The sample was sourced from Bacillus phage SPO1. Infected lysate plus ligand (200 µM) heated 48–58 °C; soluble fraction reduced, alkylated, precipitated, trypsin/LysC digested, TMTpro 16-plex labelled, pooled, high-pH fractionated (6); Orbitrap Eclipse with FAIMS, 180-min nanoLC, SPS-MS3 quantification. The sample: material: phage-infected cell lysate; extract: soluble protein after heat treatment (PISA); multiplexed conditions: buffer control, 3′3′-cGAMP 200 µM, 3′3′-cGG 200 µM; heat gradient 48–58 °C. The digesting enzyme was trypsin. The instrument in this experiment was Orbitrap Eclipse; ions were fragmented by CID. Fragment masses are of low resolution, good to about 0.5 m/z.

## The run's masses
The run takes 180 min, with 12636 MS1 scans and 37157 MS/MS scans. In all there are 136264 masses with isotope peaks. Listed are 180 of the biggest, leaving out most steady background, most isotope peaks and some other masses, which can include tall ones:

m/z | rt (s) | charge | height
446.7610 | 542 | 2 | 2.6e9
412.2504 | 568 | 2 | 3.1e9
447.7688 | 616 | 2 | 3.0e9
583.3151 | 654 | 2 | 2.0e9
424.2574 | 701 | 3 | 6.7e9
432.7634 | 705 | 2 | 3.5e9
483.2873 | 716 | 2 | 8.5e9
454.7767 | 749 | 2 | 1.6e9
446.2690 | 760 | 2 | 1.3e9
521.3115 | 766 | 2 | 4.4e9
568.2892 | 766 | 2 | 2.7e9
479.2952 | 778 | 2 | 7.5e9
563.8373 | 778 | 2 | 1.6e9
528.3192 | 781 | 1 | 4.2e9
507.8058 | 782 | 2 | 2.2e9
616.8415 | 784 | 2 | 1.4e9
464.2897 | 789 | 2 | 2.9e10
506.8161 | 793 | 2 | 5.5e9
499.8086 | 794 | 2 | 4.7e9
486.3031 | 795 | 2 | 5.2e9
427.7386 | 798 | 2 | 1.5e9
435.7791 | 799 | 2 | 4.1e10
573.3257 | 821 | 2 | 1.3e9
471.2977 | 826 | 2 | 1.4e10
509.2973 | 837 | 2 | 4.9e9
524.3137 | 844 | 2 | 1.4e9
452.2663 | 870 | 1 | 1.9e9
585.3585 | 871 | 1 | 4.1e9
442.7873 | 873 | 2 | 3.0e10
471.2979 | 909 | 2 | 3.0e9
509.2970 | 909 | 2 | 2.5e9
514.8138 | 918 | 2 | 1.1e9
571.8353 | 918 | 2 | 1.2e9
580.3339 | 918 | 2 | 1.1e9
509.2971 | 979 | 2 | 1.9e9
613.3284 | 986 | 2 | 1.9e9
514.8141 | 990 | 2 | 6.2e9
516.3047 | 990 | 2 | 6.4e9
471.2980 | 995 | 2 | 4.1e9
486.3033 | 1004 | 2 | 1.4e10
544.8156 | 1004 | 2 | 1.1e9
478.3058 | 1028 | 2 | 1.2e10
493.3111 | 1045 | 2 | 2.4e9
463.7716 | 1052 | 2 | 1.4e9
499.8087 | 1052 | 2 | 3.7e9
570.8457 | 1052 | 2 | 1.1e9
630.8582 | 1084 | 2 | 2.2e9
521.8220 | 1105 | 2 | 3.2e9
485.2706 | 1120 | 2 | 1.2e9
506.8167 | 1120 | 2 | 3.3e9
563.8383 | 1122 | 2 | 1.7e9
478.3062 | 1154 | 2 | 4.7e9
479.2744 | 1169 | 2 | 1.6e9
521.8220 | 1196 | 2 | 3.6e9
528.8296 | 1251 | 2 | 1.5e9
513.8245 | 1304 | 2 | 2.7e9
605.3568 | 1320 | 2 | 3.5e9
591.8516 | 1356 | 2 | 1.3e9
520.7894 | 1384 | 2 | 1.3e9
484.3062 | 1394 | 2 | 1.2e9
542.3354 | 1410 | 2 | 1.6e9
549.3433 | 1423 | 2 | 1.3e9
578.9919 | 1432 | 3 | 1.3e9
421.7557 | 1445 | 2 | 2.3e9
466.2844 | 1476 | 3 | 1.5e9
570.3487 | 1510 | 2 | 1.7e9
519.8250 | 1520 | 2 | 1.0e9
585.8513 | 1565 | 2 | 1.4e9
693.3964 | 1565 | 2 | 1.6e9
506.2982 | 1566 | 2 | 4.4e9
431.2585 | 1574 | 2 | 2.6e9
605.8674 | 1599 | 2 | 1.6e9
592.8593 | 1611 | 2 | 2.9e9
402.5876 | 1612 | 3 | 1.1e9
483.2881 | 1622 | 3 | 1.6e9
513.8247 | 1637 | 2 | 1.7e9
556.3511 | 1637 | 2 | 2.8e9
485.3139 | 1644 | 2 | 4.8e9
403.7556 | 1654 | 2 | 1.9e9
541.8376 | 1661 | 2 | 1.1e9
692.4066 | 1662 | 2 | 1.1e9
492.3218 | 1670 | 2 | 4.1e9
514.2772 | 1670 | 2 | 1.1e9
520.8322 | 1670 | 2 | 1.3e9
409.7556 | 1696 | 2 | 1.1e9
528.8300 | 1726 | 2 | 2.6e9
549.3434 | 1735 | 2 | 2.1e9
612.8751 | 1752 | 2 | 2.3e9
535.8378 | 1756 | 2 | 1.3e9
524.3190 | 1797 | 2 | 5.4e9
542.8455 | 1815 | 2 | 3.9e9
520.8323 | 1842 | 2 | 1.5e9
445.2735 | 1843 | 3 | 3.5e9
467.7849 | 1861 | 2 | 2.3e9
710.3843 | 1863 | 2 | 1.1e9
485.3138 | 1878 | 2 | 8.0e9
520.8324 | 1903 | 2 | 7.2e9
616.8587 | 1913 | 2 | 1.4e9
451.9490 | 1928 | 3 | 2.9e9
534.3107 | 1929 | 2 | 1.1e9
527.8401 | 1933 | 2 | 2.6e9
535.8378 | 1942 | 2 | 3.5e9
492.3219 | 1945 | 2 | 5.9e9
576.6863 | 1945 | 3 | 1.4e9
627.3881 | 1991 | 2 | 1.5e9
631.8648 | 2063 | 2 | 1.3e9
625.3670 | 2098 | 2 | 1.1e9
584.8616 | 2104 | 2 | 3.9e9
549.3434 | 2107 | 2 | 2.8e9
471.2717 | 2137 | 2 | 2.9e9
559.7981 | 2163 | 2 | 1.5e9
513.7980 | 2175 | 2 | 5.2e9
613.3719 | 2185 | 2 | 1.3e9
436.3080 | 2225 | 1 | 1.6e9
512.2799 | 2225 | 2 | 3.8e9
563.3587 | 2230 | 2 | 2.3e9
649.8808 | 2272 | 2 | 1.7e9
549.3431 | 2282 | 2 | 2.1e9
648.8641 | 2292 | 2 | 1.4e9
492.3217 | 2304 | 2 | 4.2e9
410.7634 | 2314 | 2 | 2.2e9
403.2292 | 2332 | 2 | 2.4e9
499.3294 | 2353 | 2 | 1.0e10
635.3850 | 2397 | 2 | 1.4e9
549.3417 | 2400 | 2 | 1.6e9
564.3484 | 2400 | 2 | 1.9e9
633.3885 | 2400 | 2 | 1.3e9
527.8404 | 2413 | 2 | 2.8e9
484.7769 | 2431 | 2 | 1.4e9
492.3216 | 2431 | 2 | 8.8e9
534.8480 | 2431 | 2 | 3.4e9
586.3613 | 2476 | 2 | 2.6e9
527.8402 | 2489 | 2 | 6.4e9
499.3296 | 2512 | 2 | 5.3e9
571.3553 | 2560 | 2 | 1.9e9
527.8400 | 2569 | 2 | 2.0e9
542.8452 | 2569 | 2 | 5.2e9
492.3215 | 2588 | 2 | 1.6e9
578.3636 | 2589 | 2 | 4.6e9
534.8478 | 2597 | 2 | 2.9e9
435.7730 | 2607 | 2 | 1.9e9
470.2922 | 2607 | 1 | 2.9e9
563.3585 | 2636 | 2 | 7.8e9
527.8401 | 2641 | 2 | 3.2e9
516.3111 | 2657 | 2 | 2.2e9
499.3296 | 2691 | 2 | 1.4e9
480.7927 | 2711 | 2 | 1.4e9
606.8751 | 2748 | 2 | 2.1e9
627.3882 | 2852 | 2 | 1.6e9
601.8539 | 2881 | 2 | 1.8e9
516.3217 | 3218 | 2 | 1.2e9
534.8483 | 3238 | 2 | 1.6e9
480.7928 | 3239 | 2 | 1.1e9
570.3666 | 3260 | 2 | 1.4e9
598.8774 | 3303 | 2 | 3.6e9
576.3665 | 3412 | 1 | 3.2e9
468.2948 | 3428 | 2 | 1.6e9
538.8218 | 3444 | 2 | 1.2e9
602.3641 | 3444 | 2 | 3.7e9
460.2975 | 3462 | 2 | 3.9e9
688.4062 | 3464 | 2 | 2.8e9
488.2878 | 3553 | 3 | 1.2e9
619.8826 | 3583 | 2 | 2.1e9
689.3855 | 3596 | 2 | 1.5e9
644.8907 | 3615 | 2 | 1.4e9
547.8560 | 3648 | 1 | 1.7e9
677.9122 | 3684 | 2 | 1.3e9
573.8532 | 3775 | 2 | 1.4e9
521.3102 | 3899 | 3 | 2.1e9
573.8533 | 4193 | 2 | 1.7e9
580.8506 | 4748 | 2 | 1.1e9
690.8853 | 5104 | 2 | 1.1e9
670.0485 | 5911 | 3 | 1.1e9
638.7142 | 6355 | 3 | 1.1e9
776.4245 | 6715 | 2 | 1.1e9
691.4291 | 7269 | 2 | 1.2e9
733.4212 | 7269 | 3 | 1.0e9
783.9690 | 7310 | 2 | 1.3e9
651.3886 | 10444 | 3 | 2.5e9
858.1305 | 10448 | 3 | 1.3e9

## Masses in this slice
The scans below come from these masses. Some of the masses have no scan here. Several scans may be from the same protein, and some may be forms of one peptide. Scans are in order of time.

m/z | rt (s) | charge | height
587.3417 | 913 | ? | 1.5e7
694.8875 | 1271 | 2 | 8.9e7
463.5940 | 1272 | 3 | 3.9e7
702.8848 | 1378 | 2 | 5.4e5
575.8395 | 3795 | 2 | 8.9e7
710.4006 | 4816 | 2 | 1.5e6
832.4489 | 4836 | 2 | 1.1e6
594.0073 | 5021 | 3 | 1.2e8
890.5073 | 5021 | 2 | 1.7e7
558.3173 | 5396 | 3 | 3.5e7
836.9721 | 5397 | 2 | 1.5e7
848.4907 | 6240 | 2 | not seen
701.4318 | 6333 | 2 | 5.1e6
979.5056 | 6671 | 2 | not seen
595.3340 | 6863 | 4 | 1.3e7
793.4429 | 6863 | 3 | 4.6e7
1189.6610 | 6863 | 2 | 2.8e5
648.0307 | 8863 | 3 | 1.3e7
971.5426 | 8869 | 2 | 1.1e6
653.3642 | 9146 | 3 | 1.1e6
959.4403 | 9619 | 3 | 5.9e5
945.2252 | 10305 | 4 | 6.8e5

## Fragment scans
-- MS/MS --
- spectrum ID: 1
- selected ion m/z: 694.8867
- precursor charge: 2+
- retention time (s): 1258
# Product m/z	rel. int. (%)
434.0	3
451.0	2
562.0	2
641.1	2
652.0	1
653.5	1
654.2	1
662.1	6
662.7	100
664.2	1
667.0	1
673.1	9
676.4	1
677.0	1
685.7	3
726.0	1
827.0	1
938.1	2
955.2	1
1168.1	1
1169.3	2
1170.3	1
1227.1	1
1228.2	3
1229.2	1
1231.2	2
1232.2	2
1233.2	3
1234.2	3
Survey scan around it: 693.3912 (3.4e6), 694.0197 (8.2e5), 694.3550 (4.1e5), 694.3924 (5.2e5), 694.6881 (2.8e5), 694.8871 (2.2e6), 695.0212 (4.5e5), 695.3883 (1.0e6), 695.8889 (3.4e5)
Matches:
1. [TMTpro]-EQTGAM[Oxidation]K[TMTpro] | 90%
Peak annotations: 451.0 y1; 562.0 b2; 938.1 b6; 685.7 precursor-H2O(2+)

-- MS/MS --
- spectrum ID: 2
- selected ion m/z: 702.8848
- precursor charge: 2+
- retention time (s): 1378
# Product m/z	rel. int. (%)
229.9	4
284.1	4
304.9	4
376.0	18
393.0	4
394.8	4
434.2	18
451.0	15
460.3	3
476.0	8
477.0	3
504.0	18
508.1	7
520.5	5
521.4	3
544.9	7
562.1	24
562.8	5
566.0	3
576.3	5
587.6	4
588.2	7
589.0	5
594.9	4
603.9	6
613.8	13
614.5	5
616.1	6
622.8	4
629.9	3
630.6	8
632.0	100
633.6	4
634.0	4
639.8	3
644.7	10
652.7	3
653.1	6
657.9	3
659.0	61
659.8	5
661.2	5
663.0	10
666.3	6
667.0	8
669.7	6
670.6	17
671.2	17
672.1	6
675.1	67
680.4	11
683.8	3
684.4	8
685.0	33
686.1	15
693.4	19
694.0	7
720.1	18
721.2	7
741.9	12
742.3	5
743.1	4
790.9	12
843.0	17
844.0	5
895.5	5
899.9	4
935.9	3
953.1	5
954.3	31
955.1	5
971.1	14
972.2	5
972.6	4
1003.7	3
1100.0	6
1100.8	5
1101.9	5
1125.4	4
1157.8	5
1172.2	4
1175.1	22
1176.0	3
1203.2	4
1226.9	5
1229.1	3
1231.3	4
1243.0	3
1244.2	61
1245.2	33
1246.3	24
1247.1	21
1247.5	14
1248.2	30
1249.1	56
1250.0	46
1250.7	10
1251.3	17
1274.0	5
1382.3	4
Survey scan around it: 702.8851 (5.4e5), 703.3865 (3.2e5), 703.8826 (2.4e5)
Matches:
1. [TMTpro]-EQTGAM[Dioxidation]K[TMTpro] | 40%
Peak annotations: 451.0 y1; 685.0 y3; 843.0 y5; 971.1 y6; 434.2 b1; 562.1 b2; 663.0 b3; 720.1 b4; 954.3 b6; 667.0 y3-H2O; 693.4 precursor-H2O(2+); 686.1 y3 M+1; 721.2 b4 M+1; 844.0 y5 M+1; 955.1 b6 M+1; 972.2 y6 M+1

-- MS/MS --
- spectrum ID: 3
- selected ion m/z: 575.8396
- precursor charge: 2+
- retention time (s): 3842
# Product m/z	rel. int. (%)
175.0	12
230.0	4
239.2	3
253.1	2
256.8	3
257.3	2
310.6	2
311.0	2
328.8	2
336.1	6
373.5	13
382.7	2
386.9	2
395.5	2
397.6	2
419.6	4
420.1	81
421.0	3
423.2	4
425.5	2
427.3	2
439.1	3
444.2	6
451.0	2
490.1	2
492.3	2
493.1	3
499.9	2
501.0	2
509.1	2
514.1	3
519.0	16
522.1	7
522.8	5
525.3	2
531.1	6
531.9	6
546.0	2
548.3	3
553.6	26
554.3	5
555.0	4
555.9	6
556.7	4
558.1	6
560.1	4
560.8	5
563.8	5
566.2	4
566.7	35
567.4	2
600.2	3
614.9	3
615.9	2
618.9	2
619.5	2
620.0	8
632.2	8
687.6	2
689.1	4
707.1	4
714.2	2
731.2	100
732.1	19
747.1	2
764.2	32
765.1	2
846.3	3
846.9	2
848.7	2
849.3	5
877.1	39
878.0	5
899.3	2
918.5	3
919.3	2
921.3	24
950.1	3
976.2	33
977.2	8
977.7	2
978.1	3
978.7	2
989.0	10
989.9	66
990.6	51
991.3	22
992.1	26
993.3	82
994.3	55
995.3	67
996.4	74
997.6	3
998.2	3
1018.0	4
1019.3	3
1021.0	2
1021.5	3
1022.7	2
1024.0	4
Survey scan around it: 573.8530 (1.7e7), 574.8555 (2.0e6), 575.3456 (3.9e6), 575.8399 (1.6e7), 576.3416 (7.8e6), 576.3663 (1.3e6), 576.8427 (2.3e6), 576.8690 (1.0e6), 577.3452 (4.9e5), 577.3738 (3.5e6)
Matches:
1. [TMTpro]-DVTSGLVR | 99%
Protein: Gp17.2 (17.2, B6V2R6)
Peak annotations: 175.0 y1; 386.9 y3; 531.1 y5; 632.2 y6; 731.2 y7; 420.1 b1; 519.0 b2; 620.0 b3; 707.1 b4; 764.2 b5; 877.1 b6; 976.2 b7; 514.1 y5-NH3; 689.1 b4-H2O; 566.7 precursor-H2O(2+); 421.0 b1 M+1; 732.1 y7 M+1; 765.1 b5 M+1; 878.0 b6 M+1; 977.2 b7 M+1

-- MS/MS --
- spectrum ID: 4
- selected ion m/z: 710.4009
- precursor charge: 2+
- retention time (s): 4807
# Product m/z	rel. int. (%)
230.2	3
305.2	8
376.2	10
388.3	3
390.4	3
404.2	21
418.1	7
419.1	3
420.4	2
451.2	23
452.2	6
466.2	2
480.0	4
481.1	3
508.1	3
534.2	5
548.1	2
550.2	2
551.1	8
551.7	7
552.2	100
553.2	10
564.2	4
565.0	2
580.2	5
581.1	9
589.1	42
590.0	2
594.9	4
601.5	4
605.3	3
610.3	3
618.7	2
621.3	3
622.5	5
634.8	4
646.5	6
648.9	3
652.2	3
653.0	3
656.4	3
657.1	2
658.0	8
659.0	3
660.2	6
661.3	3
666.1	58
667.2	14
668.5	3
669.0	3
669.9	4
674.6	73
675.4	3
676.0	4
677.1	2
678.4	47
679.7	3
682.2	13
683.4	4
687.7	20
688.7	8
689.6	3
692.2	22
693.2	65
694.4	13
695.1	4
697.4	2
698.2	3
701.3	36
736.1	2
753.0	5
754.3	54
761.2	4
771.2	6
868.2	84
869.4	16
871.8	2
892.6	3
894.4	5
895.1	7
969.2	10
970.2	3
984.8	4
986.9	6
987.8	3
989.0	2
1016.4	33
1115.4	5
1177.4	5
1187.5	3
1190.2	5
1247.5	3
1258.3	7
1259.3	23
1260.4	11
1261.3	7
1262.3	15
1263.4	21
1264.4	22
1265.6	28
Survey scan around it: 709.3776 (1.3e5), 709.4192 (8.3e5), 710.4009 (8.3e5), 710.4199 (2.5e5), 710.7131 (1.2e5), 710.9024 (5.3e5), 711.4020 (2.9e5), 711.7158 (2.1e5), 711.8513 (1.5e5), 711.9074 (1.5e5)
Matches:
1. [TMTpro]-VFDSN[Deamidated]TK[TMTpro] | 98%
Protein: Gp17.2 (17.2, B6V2R6)
Peak annotations: 451.2 y1; 552.2 y2; 754.3 y4; 1016.4 y6; 404.2 b1; 551.1 b2; 666.1 b3; 868.2 b5; 969.2 b6; 376.2 a1; 701.3 precursor-H2O(2+); 452.2 y1 M+1; 553.2 y2 M+1; 970.2 b6 M+1

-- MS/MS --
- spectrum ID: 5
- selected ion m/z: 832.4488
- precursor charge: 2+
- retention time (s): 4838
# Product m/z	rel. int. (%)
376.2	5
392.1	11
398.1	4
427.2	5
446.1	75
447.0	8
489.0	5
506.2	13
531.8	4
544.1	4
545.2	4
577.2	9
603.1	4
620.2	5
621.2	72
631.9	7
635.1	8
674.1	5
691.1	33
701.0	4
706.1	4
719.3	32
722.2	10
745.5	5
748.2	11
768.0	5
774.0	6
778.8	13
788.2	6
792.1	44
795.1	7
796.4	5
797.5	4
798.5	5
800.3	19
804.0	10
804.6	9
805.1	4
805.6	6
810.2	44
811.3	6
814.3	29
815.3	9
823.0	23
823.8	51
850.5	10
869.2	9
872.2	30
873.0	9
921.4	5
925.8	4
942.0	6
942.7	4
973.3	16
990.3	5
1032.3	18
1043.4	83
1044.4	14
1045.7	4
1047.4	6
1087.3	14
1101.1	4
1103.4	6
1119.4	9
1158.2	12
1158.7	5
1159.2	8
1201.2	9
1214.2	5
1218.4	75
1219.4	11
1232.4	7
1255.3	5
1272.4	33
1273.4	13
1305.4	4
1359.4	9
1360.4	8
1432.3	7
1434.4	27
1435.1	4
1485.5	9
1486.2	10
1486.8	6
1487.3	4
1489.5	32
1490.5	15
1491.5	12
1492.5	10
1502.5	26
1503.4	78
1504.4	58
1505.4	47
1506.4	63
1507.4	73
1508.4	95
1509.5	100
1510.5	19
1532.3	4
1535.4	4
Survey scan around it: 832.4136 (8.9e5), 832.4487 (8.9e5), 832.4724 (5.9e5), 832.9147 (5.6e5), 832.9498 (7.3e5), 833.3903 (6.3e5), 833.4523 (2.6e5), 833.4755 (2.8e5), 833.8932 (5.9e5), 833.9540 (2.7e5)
Matches:
1. [TMTpro]-SNANTPTLDSLAR | 99%
Peak annotations: 446.1 y4; 872.2 y8; 1087.3 y10; 1272.4 y12; 392.1 b1; 506.2 b2; 577.2 b3; 691.1 b4; 792.1 b5; 990.3 b7; 1103.4 b8; 1218.4 b9; 1305.4 b10; 1489.5 b12; 489.0 b2-NH3; 973.3 y9 or b7-NH3; 823.0 precursor-H2O(2+); 447.0 y4 M+1; 873.0 y8 M+1; 1219.4 b9 M+1; 1273.4 y12 M+1; 1490.5 b12 M+1

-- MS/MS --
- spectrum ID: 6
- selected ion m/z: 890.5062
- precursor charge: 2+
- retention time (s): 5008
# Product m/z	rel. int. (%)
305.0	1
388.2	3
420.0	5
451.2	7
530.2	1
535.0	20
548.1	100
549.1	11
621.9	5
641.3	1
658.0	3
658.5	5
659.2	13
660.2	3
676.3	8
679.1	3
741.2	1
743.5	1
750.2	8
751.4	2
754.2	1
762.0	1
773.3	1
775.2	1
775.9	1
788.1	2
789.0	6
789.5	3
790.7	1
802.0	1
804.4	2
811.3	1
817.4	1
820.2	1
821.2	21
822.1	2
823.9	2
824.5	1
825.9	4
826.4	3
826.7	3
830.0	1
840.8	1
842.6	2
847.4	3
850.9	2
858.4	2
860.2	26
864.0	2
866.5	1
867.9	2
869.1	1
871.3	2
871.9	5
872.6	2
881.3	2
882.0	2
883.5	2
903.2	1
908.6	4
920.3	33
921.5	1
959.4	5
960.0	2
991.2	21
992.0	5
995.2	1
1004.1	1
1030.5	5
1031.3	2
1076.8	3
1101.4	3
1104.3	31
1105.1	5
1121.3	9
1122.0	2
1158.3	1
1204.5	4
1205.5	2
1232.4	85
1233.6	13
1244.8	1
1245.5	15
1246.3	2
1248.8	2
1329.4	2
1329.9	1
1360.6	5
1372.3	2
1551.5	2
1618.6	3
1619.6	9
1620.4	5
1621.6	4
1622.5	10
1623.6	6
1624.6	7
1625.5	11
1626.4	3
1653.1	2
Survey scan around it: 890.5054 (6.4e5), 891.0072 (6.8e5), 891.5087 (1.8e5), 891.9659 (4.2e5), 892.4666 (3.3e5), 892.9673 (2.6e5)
Matches:
1. [TMTpro]-DDSGAAVALQPK[TMTpro] | 99%
Peak annotations: 451.2 y1; 548.1 y2; 676.3 y3; 789.5 y4; 860.2 y5; 959.4 y6; 1030.5 y7; 1101.4 y8; 1245.5 y10; 1360.6 y11; 420.0 b1; 535.0 b2; 621.9 b3; 679.1 b4; 750.2 b5; 821.2 b6; 920.3 b7; 991.2 b8; 1104.3 b9; 1232.4 b10; 659.2 y3-NH3; 1204.5 a10; 549.1 y2 M+1; 660.2 y3-NH3 M+1; 790.7 y4 M+1; 822.1 b6 M+1; 921.5 b7 M+1; 1031.3 y7 M+1; 1105.1 b9 M+1; 1233.6 b10 M+1; 1246.3 y10 M+1

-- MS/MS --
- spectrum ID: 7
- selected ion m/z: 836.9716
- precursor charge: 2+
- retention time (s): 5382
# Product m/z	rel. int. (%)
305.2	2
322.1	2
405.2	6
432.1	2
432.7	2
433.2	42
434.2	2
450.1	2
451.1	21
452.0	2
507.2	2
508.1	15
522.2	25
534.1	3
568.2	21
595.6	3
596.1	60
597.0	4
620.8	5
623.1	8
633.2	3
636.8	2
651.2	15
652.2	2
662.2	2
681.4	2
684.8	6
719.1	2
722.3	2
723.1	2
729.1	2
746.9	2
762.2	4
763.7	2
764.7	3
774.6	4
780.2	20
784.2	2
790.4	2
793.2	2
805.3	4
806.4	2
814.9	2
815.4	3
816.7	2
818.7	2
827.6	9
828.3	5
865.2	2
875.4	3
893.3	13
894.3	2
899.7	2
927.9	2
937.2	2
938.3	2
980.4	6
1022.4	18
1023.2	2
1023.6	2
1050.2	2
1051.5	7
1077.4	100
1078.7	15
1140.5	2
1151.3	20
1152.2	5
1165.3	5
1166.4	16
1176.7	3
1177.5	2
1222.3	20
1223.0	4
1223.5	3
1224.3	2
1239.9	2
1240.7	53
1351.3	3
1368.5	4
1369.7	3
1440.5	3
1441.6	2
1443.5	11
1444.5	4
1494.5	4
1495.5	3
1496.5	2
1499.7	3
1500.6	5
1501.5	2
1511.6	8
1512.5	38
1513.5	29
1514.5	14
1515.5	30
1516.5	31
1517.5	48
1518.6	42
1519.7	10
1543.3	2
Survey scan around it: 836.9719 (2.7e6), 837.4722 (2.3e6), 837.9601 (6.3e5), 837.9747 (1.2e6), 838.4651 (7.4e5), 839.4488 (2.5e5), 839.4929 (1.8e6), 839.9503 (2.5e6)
Matches:
1. [TMTpro]-QYPSLEEAK[TMTpro] | 99%
Protein: Gp17.2 (17.2, B6V2R6)
Peak annotations: 451.1 y1; 522.2 y2; 651.2 y3; 980.4 y6; 1077.4 y7; 1240.7 y8; 620.8 y8(2+); 596.1 b2; 1022.4 b6; 1151.3 b7; 1222.3 b8; 633.2 y3-H2O; 405.2 a1; 568.2 a2; 433.2 b1 or y1-H2O; 780.2 y4 or b4; 893.3 y5 or b5; 827.6 precursor-H2O(2+); 452.0 y1 M+1; 597.0 b2 M+1; 652.2 y3 M+1; 1023.2 b6 M+1; 1152.2 b7 M+1

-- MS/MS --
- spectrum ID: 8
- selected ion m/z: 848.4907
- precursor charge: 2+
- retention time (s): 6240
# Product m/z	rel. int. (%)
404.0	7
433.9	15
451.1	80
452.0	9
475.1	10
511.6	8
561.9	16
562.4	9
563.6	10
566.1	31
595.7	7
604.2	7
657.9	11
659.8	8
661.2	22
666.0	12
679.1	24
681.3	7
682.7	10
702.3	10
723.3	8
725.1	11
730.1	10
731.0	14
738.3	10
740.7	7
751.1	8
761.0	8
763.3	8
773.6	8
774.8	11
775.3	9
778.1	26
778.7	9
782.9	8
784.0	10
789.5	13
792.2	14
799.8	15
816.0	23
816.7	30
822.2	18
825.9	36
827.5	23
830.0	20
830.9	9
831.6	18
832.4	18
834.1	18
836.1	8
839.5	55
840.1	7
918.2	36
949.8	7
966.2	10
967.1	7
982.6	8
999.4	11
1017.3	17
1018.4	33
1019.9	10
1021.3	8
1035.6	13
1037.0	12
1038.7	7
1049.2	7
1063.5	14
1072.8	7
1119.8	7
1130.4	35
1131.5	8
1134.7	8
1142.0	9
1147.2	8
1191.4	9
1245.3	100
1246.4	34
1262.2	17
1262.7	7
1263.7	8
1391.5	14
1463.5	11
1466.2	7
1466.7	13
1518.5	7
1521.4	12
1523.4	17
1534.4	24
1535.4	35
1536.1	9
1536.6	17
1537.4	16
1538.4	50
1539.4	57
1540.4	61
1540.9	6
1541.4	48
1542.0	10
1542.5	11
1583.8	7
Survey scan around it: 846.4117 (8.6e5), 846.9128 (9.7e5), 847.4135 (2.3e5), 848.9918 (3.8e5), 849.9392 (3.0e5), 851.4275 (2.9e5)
Matches:
1. [TMTpro]-EQVQEVLDK[TMTpro] | 99%
Peak annotations: 451.1 y1; 566.1 y2; 679.1 y3; 778.1 y4; 661.2 b3; 918.2 b5; 1017.3 b6; 1130.4 b7; 1245.3 b8; 839.5 precursor-H2O(2+); 452.0 y1 M+1; 1131.5 b7 M+1; 1246.4 b8 M+1

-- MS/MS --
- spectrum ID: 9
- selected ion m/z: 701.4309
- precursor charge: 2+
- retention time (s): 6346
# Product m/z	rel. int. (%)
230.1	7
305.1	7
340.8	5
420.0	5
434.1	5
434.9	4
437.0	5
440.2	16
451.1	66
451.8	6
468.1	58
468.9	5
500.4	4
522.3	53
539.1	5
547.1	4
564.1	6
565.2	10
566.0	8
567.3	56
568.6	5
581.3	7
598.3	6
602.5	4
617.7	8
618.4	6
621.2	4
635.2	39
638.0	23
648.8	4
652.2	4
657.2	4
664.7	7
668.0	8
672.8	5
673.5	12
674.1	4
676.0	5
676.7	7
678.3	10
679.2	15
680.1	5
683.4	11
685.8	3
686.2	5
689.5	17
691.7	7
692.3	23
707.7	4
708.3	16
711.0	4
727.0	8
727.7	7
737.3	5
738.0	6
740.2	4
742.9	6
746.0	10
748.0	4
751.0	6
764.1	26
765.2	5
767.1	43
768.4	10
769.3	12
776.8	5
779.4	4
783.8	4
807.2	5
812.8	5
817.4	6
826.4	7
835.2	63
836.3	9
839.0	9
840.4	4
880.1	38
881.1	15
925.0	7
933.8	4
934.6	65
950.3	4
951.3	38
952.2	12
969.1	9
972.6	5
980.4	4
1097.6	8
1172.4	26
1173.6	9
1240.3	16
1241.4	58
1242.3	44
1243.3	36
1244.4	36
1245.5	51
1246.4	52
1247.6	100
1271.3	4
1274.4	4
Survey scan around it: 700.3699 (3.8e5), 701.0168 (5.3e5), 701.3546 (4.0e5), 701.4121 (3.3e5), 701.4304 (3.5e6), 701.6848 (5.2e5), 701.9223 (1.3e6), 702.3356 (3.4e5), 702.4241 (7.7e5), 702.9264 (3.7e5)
Matches:
1. [TMTpro]-YVAELAK[TMTpro] | 99%
Protein: Gp17.2 (17.2, B6V2R6)
Peak annotations: 451.1 y1; 522.3 y2; 635.2 y3; 764.1 y4; 835.2 y5; 934.6 y6; 468.1 b1; 567.3 b2; 638.0 b3; 767.1 b4; 880.1 b5; 951.3 b6; 434.1 y1-NH3; 817.4 y5-H2O; 440.2 a1; 539.1 a2; 692.3 precursor-H2O(2+); 468.9 b1 M+1; 765.2 y4 M+1; 836.3 y5 M+1; 881.1 b5 M+1; 952.2 b6 M+1

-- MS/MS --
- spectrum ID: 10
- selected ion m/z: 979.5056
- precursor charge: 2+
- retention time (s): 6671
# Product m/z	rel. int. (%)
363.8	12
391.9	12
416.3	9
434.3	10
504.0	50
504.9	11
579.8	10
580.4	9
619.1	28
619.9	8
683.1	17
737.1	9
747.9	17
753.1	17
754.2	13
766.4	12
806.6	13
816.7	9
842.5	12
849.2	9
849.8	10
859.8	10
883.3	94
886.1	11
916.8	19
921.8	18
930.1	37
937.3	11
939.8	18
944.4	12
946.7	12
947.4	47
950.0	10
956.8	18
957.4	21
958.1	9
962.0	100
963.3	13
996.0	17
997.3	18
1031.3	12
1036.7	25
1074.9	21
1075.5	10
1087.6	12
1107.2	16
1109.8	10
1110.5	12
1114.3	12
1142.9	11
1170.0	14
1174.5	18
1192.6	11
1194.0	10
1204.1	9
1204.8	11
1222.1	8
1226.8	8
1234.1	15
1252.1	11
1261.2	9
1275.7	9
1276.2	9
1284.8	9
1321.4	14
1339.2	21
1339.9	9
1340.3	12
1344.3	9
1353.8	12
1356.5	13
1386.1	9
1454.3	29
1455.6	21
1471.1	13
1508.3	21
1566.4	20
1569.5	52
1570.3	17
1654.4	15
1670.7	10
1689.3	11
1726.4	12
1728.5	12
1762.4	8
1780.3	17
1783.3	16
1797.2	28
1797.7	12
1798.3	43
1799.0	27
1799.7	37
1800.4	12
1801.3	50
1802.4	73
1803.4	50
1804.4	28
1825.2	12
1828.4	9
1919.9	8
Matches:
1. [TMTpro]-SYQAEILTEDDTIR | 99%
Protein: Gp17.2 (17.2, B6V2R6)
Peak annotations: 504.0 y4; 619.1 y5; 747.9 y6; 849.2 y7; 962.0 y8; 1204.1 y10; 1566.4 y13; 391.9 b1; 683.1 b3; 883.3 b5; 1454.3 b10; 1569.5 b11; 1670.7 b12; 737.1 b4-NH3; 1321.4 b9-H2O; 504.9 y4 M+1; 1570.3 b11 M+1

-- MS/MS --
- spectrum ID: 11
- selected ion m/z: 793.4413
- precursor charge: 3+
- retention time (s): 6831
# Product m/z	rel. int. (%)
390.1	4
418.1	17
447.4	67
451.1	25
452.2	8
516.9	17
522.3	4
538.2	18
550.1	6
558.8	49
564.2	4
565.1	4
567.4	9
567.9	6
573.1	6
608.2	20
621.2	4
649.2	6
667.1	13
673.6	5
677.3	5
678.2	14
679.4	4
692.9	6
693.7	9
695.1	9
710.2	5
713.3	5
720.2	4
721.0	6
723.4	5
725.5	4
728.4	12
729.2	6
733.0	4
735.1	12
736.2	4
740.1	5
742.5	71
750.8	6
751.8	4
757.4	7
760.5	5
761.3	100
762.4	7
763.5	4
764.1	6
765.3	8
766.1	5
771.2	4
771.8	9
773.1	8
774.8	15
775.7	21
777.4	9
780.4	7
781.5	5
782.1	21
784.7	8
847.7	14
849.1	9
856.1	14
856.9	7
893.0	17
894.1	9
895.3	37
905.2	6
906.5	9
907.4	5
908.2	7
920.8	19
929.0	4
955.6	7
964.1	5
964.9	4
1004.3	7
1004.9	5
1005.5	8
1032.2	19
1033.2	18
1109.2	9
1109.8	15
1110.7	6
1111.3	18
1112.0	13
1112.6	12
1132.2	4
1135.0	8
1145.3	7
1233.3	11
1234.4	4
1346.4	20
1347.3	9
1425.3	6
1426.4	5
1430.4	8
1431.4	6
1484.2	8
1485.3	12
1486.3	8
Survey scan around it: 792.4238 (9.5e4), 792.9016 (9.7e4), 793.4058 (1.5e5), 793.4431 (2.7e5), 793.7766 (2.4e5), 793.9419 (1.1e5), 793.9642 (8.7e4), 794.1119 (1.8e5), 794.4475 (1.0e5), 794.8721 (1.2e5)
Matches:
1. [TMTpro]-TNTNLGQTVIHIDESK[TMTpro] | 99%
Protein: Gp17.2 (17.2, B6V2R6)
Peak annotations: 451.1 y1; 538.2 y2; 667.1 y3; 782.1 y4; 895.3 y5; 1032.2 y6; 1145.3 y7; 621.2 b3; 735.1 b4; 905.2 b6; 1233.3 b9; 1346.4 b10; 742.5 b11(2+); 856.1 b13(2+); 649.2 y3-H2O; 764.1 y4-H2O; 728.4 y10-H2O(2+); 558.8 b8-H2O(2+); 608.2 b9-H2O(2+); 920.8 b14(2+) or y14-H2O(2+); 452.2 y1 M+1; 736.2 b4 M+1; 1234.4 b9 M+1; 1347.3 b10 M+1

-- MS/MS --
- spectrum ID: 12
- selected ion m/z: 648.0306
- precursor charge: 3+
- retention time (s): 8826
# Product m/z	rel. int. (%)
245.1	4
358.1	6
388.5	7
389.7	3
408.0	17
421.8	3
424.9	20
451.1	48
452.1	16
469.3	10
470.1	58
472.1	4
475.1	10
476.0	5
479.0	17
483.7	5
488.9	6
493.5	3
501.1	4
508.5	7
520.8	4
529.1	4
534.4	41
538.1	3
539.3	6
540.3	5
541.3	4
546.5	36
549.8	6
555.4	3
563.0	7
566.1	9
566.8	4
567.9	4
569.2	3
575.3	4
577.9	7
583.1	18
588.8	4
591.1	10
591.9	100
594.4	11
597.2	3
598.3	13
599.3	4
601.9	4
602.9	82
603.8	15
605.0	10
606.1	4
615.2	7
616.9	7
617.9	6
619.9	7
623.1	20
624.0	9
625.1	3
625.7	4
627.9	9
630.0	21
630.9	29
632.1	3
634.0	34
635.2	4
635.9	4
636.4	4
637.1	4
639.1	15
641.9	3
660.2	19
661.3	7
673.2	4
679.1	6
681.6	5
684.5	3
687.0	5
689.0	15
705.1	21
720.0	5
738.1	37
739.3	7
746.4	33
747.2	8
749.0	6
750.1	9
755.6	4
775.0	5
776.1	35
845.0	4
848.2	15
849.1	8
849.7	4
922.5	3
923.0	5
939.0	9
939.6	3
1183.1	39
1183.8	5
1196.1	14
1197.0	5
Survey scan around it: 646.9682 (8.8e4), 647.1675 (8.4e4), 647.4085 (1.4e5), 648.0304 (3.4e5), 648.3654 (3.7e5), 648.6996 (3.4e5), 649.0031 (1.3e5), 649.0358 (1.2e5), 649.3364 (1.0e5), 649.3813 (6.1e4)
Matches:
1. [TMTpro]-LM[Oxidation]LAVQDIDGDK[TMTpro] | 90%
Protein: Gp17.2 (17.2, B6V2R6)
Peak annotations: 451.1 y1; 566.1 y2; 623.1 y3; 738.1 y4; 483.7 y6(2+); 597.2 y8(2+); 848.2 b5; 546.5 b7(2+); 602.9 b8(2+); 746.4 b11(2+); 660.2 b9(2+) or b3-H2O; 689.0 b10(2+) or y10(2+); 452.1 y1 M+1; 624.0 y3 M+1; 739.3 y4 M+1; 849.1 b5 M+1

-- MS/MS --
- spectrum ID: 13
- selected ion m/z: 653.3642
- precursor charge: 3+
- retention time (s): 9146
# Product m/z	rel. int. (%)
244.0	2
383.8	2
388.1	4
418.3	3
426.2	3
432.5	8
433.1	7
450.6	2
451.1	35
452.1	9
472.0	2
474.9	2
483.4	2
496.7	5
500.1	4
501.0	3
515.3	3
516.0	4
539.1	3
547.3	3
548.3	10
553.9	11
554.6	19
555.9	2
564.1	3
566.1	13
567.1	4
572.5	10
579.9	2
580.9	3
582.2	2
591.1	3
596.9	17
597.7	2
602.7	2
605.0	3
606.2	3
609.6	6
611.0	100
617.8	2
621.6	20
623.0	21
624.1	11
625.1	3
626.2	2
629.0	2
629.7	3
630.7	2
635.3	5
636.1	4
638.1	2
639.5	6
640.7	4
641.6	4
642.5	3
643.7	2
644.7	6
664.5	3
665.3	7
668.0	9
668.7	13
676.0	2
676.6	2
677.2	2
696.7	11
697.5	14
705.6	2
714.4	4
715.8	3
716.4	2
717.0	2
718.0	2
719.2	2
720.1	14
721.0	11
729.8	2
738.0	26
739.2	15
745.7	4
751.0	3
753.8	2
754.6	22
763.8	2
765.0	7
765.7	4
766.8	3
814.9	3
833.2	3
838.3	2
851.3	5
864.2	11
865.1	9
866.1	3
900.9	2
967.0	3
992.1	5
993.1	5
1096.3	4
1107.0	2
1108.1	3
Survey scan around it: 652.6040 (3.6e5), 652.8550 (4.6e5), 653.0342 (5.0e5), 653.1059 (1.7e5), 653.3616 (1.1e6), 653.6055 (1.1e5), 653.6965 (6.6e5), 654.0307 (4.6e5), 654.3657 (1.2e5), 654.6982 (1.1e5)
Compared with scan 12, this peptide measures about 16.00 Da heavier. Shared peaks include that scan's y1, y2, y3, y4, y6(2+) and y8(2+). Shifted by that mass, divided by the ion's charge: scan 12's b5 to 864.2, b7(2+) to 554.6, b8(2+) to 611.0, b11(2+) to 754.6.
Matches:
1. [TMTpro]-LM[Dioxidation]LAVQDIDGDK[TMTpro] | 85%
Protein: Gp17.2 (17.2, B6V2R6)
Peak annotations: 451.1 y1; 566.1 y2; 623.0 y3; 738.0 y4; 483.4 y6(2+); 596.9 y8(2+); 580.9 b2; 864.2 b5; 992.1 b6; 554.6 b7(2+); 611.0 b8(2+); 668.7 b9(2+); 696.7 b10(2+); 754.6 b11(2+); 720.1 y4-H2O; 833.2 y5-H2O; 452.1 y1 M+1; 567.1 y2 M+1; 624.1 y3 M+1; 739.2 y4 M+1

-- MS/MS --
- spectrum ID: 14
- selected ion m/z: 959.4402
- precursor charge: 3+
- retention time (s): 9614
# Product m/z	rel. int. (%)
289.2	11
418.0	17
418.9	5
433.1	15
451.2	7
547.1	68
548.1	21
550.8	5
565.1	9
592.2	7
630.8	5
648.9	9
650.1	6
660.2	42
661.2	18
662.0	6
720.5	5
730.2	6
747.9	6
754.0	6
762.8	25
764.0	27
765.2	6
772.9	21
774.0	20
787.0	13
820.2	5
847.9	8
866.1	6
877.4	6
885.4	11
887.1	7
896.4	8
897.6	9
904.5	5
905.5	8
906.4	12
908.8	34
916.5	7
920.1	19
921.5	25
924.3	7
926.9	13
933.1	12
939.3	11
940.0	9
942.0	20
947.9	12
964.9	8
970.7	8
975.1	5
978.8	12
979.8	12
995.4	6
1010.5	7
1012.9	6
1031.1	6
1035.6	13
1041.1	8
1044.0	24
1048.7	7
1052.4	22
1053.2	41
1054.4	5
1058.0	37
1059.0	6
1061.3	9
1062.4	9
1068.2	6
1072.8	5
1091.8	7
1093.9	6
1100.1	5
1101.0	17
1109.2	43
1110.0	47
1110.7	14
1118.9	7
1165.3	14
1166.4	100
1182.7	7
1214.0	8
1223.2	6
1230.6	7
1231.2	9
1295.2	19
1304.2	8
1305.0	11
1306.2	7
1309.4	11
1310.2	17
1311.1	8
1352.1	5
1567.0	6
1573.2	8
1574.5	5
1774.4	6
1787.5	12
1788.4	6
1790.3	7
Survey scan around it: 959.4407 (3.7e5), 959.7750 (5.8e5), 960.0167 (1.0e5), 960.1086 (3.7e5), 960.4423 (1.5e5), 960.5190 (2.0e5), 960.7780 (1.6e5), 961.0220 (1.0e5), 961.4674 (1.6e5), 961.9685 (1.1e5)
Matches:
1. [TMTpro]-QSENPNSGWDM[Oxidation]QDFFIIEEGGR | 98%
Protein: Gp17.2 (17.2, B6V2R6)
Peak annotations: 289.2 y3; 418.0 y4; 547.1 y5; 660.2 y6; 920.1 y8; 1310.2 y11; 787.0 y13(2+); 908.8 y15(2+); 1058.0 y18(2+); 433.1 b1; 648.9 b3; 1061.3 b7; 847.9 b12(2+); 905.5 b13(2+); 978.8 b14(2+); 1052.4 b15(2+); 1109.2 b16(2+); 896.4 b13-H2O(2+); 1165.3 b17(2+) or y10-NH3; 418.9 y4 M+1; 548.1 y5 M+1; 661.2 y6 M+1; 1311.1 y11 M+1

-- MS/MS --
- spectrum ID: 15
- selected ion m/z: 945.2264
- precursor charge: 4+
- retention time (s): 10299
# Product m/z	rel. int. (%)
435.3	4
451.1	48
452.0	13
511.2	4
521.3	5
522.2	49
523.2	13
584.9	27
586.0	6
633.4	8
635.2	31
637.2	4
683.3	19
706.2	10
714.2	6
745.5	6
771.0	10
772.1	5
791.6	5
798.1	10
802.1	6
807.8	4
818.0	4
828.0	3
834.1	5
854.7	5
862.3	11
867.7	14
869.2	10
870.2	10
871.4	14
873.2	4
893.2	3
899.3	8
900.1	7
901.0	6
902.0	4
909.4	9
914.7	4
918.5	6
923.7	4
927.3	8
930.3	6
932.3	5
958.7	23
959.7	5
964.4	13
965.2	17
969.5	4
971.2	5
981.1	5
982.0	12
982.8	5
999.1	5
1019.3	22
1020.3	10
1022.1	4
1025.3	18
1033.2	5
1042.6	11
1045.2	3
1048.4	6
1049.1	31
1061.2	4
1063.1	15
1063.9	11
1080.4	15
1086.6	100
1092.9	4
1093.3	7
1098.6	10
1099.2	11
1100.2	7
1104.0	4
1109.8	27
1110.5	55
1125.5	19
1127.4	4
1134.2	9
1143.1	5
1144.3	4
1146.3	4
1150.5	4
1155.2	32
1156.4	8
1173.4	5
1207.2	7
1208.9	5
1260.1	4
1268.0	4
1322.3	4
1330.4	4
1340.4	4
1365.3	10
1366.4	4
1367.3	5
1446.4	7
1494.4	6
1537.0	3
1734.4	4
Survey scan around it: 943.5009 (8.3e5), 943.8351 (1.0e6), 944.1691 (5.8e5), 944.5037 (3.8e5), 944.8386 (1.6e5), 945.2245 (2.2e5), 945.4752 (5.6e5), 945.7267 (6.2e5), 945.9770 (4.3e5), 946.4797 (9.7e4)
Matches:
1. [TMTpro]-ATDLEEGM[Oxidation]VVQTM[Oxidation]GYYAINDGGGSIYAIAK[TMTpro] | 99%
Protein: Gp17.2 (17.2, B6V2R6)
Peak annotations: 451.1 y1; 522.2 y2; 635.2 y3; 706.2 y4; 869.2 y5; 909.4 y15(2+); 1019.3 y17(2+); 1143.1 y19(2+); 1207.2 y20(2+); 683.3 b10(2+); 871.4 b13(2+); 1063.1 b16(2+); 1098.6 b17(2+); 1155.2 b18(2+); 964.4 y6-H2O; 452.0 y1 M+1; 523.2 y2 M+1

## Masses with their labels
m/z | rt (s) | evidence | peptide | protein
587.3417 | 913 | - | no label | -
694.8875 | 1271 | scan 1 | [TMTpro]-EQTGAM[Oxidation]K[TMTpro] | -
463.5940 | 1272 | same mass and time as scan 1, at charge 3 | [TMTpro]-EQTGAM[Oxidation]K[TMTpro] | -
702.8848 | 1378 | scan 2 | [TMTpro]-EQTGAM[Dioxidation]K[TMTpro] (only a guess) | -
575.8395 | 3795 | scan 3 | [TMTpro]-DVTSGLVR | Gp17.2 (B6V2R6)
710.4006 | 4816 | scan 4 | [TMTpro]-VFDSN[Deamidated]TK[TMTpro] | Gp17.2 (B6V2R6)
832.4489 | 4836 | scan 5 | [TMTpro]-SNANTPTLDSLAR | -
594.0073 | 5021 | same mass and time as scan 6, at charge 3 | [TMTpro]-DDSGAAVALQPK[TMTpro] | -
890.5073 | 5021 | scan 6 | [TMTpro]-DDSGAAVALQPK[TMTpro] | -
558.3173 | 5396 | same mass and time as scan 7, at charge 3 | [TMTpro]-QYPSLEEAK[TMTpro] | Gp17.2 (B6V2R6)
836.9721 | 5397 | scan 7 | [TMTpro]-QYPSLEEAK[TMTpro] | Gp17.2 (B6V2R6)
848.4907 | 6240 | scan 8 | [TMTpro]-EQVQEVLDK[TMTpro] | -
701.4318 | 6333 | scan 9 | [TMTpro]-YVAELAK[TMTpro] | Gp17.2 (B6V2R6)
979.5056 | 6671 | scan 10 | [TMTpro]-SYQAEILTEDDTIR | Gp17.2 (B6V2R6)
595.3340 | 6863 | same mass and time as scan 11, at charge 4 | [TMTpro]-TNTNLGQTVIHIDESK[TMTpro] | Gp17.2 (B6V2R6)
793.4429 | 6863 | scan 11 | [TMTpro]-TNTNLGQTVIHIDESK[TMTpro] | Gp17.2 (B6V2R6)
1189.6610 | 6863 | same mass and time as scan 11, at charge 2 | [TMTpro]-TNTNLGQTVIHIDESK[TMTpro] | Gp17.2 (B6V2R6)
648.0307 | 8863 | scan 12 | [TMTpro]-LM[Oxidation]LAVQDIDGDK[TMTpro] | Gp17.2 (B6V2R6)
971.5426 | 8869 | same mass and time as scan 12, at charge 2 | [TMTpro]-LM[Oxidation]LAVQDIDGDK[TMTpro] | Gp17.2 (B6V2R6)
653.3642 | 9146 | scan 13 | [TMTpro]-LM[Dioxidation]LAVQDIDGDK[TMTpro] | Gp17.2 (B6V2R6)
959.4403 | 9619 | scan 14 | [TMTpro]-QSENPNSGWDM[Oxidation]QDFFIIEEGGR | Gp17.2 (B6V2R6)
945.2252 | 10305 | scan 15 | [TMTpro]-ATDLEEGM[Oxidation]VVQTM[Oxidation]GYYAINDGGGSIYAIAK[TMTpro] | Gp17.2 (B6V2R6)

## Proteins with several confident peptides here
- Scans 3, 4, 7, 9, 10, 11, 12, 13, 14 and 15: 9 peptides of Gp17.2 (17.2, B6V2R6). These scans cover residues 2-15, 24-35, 60-68, 70-99, 180-195, 233-239, 247-253, 258-279 and 290-297 of its 376 residues.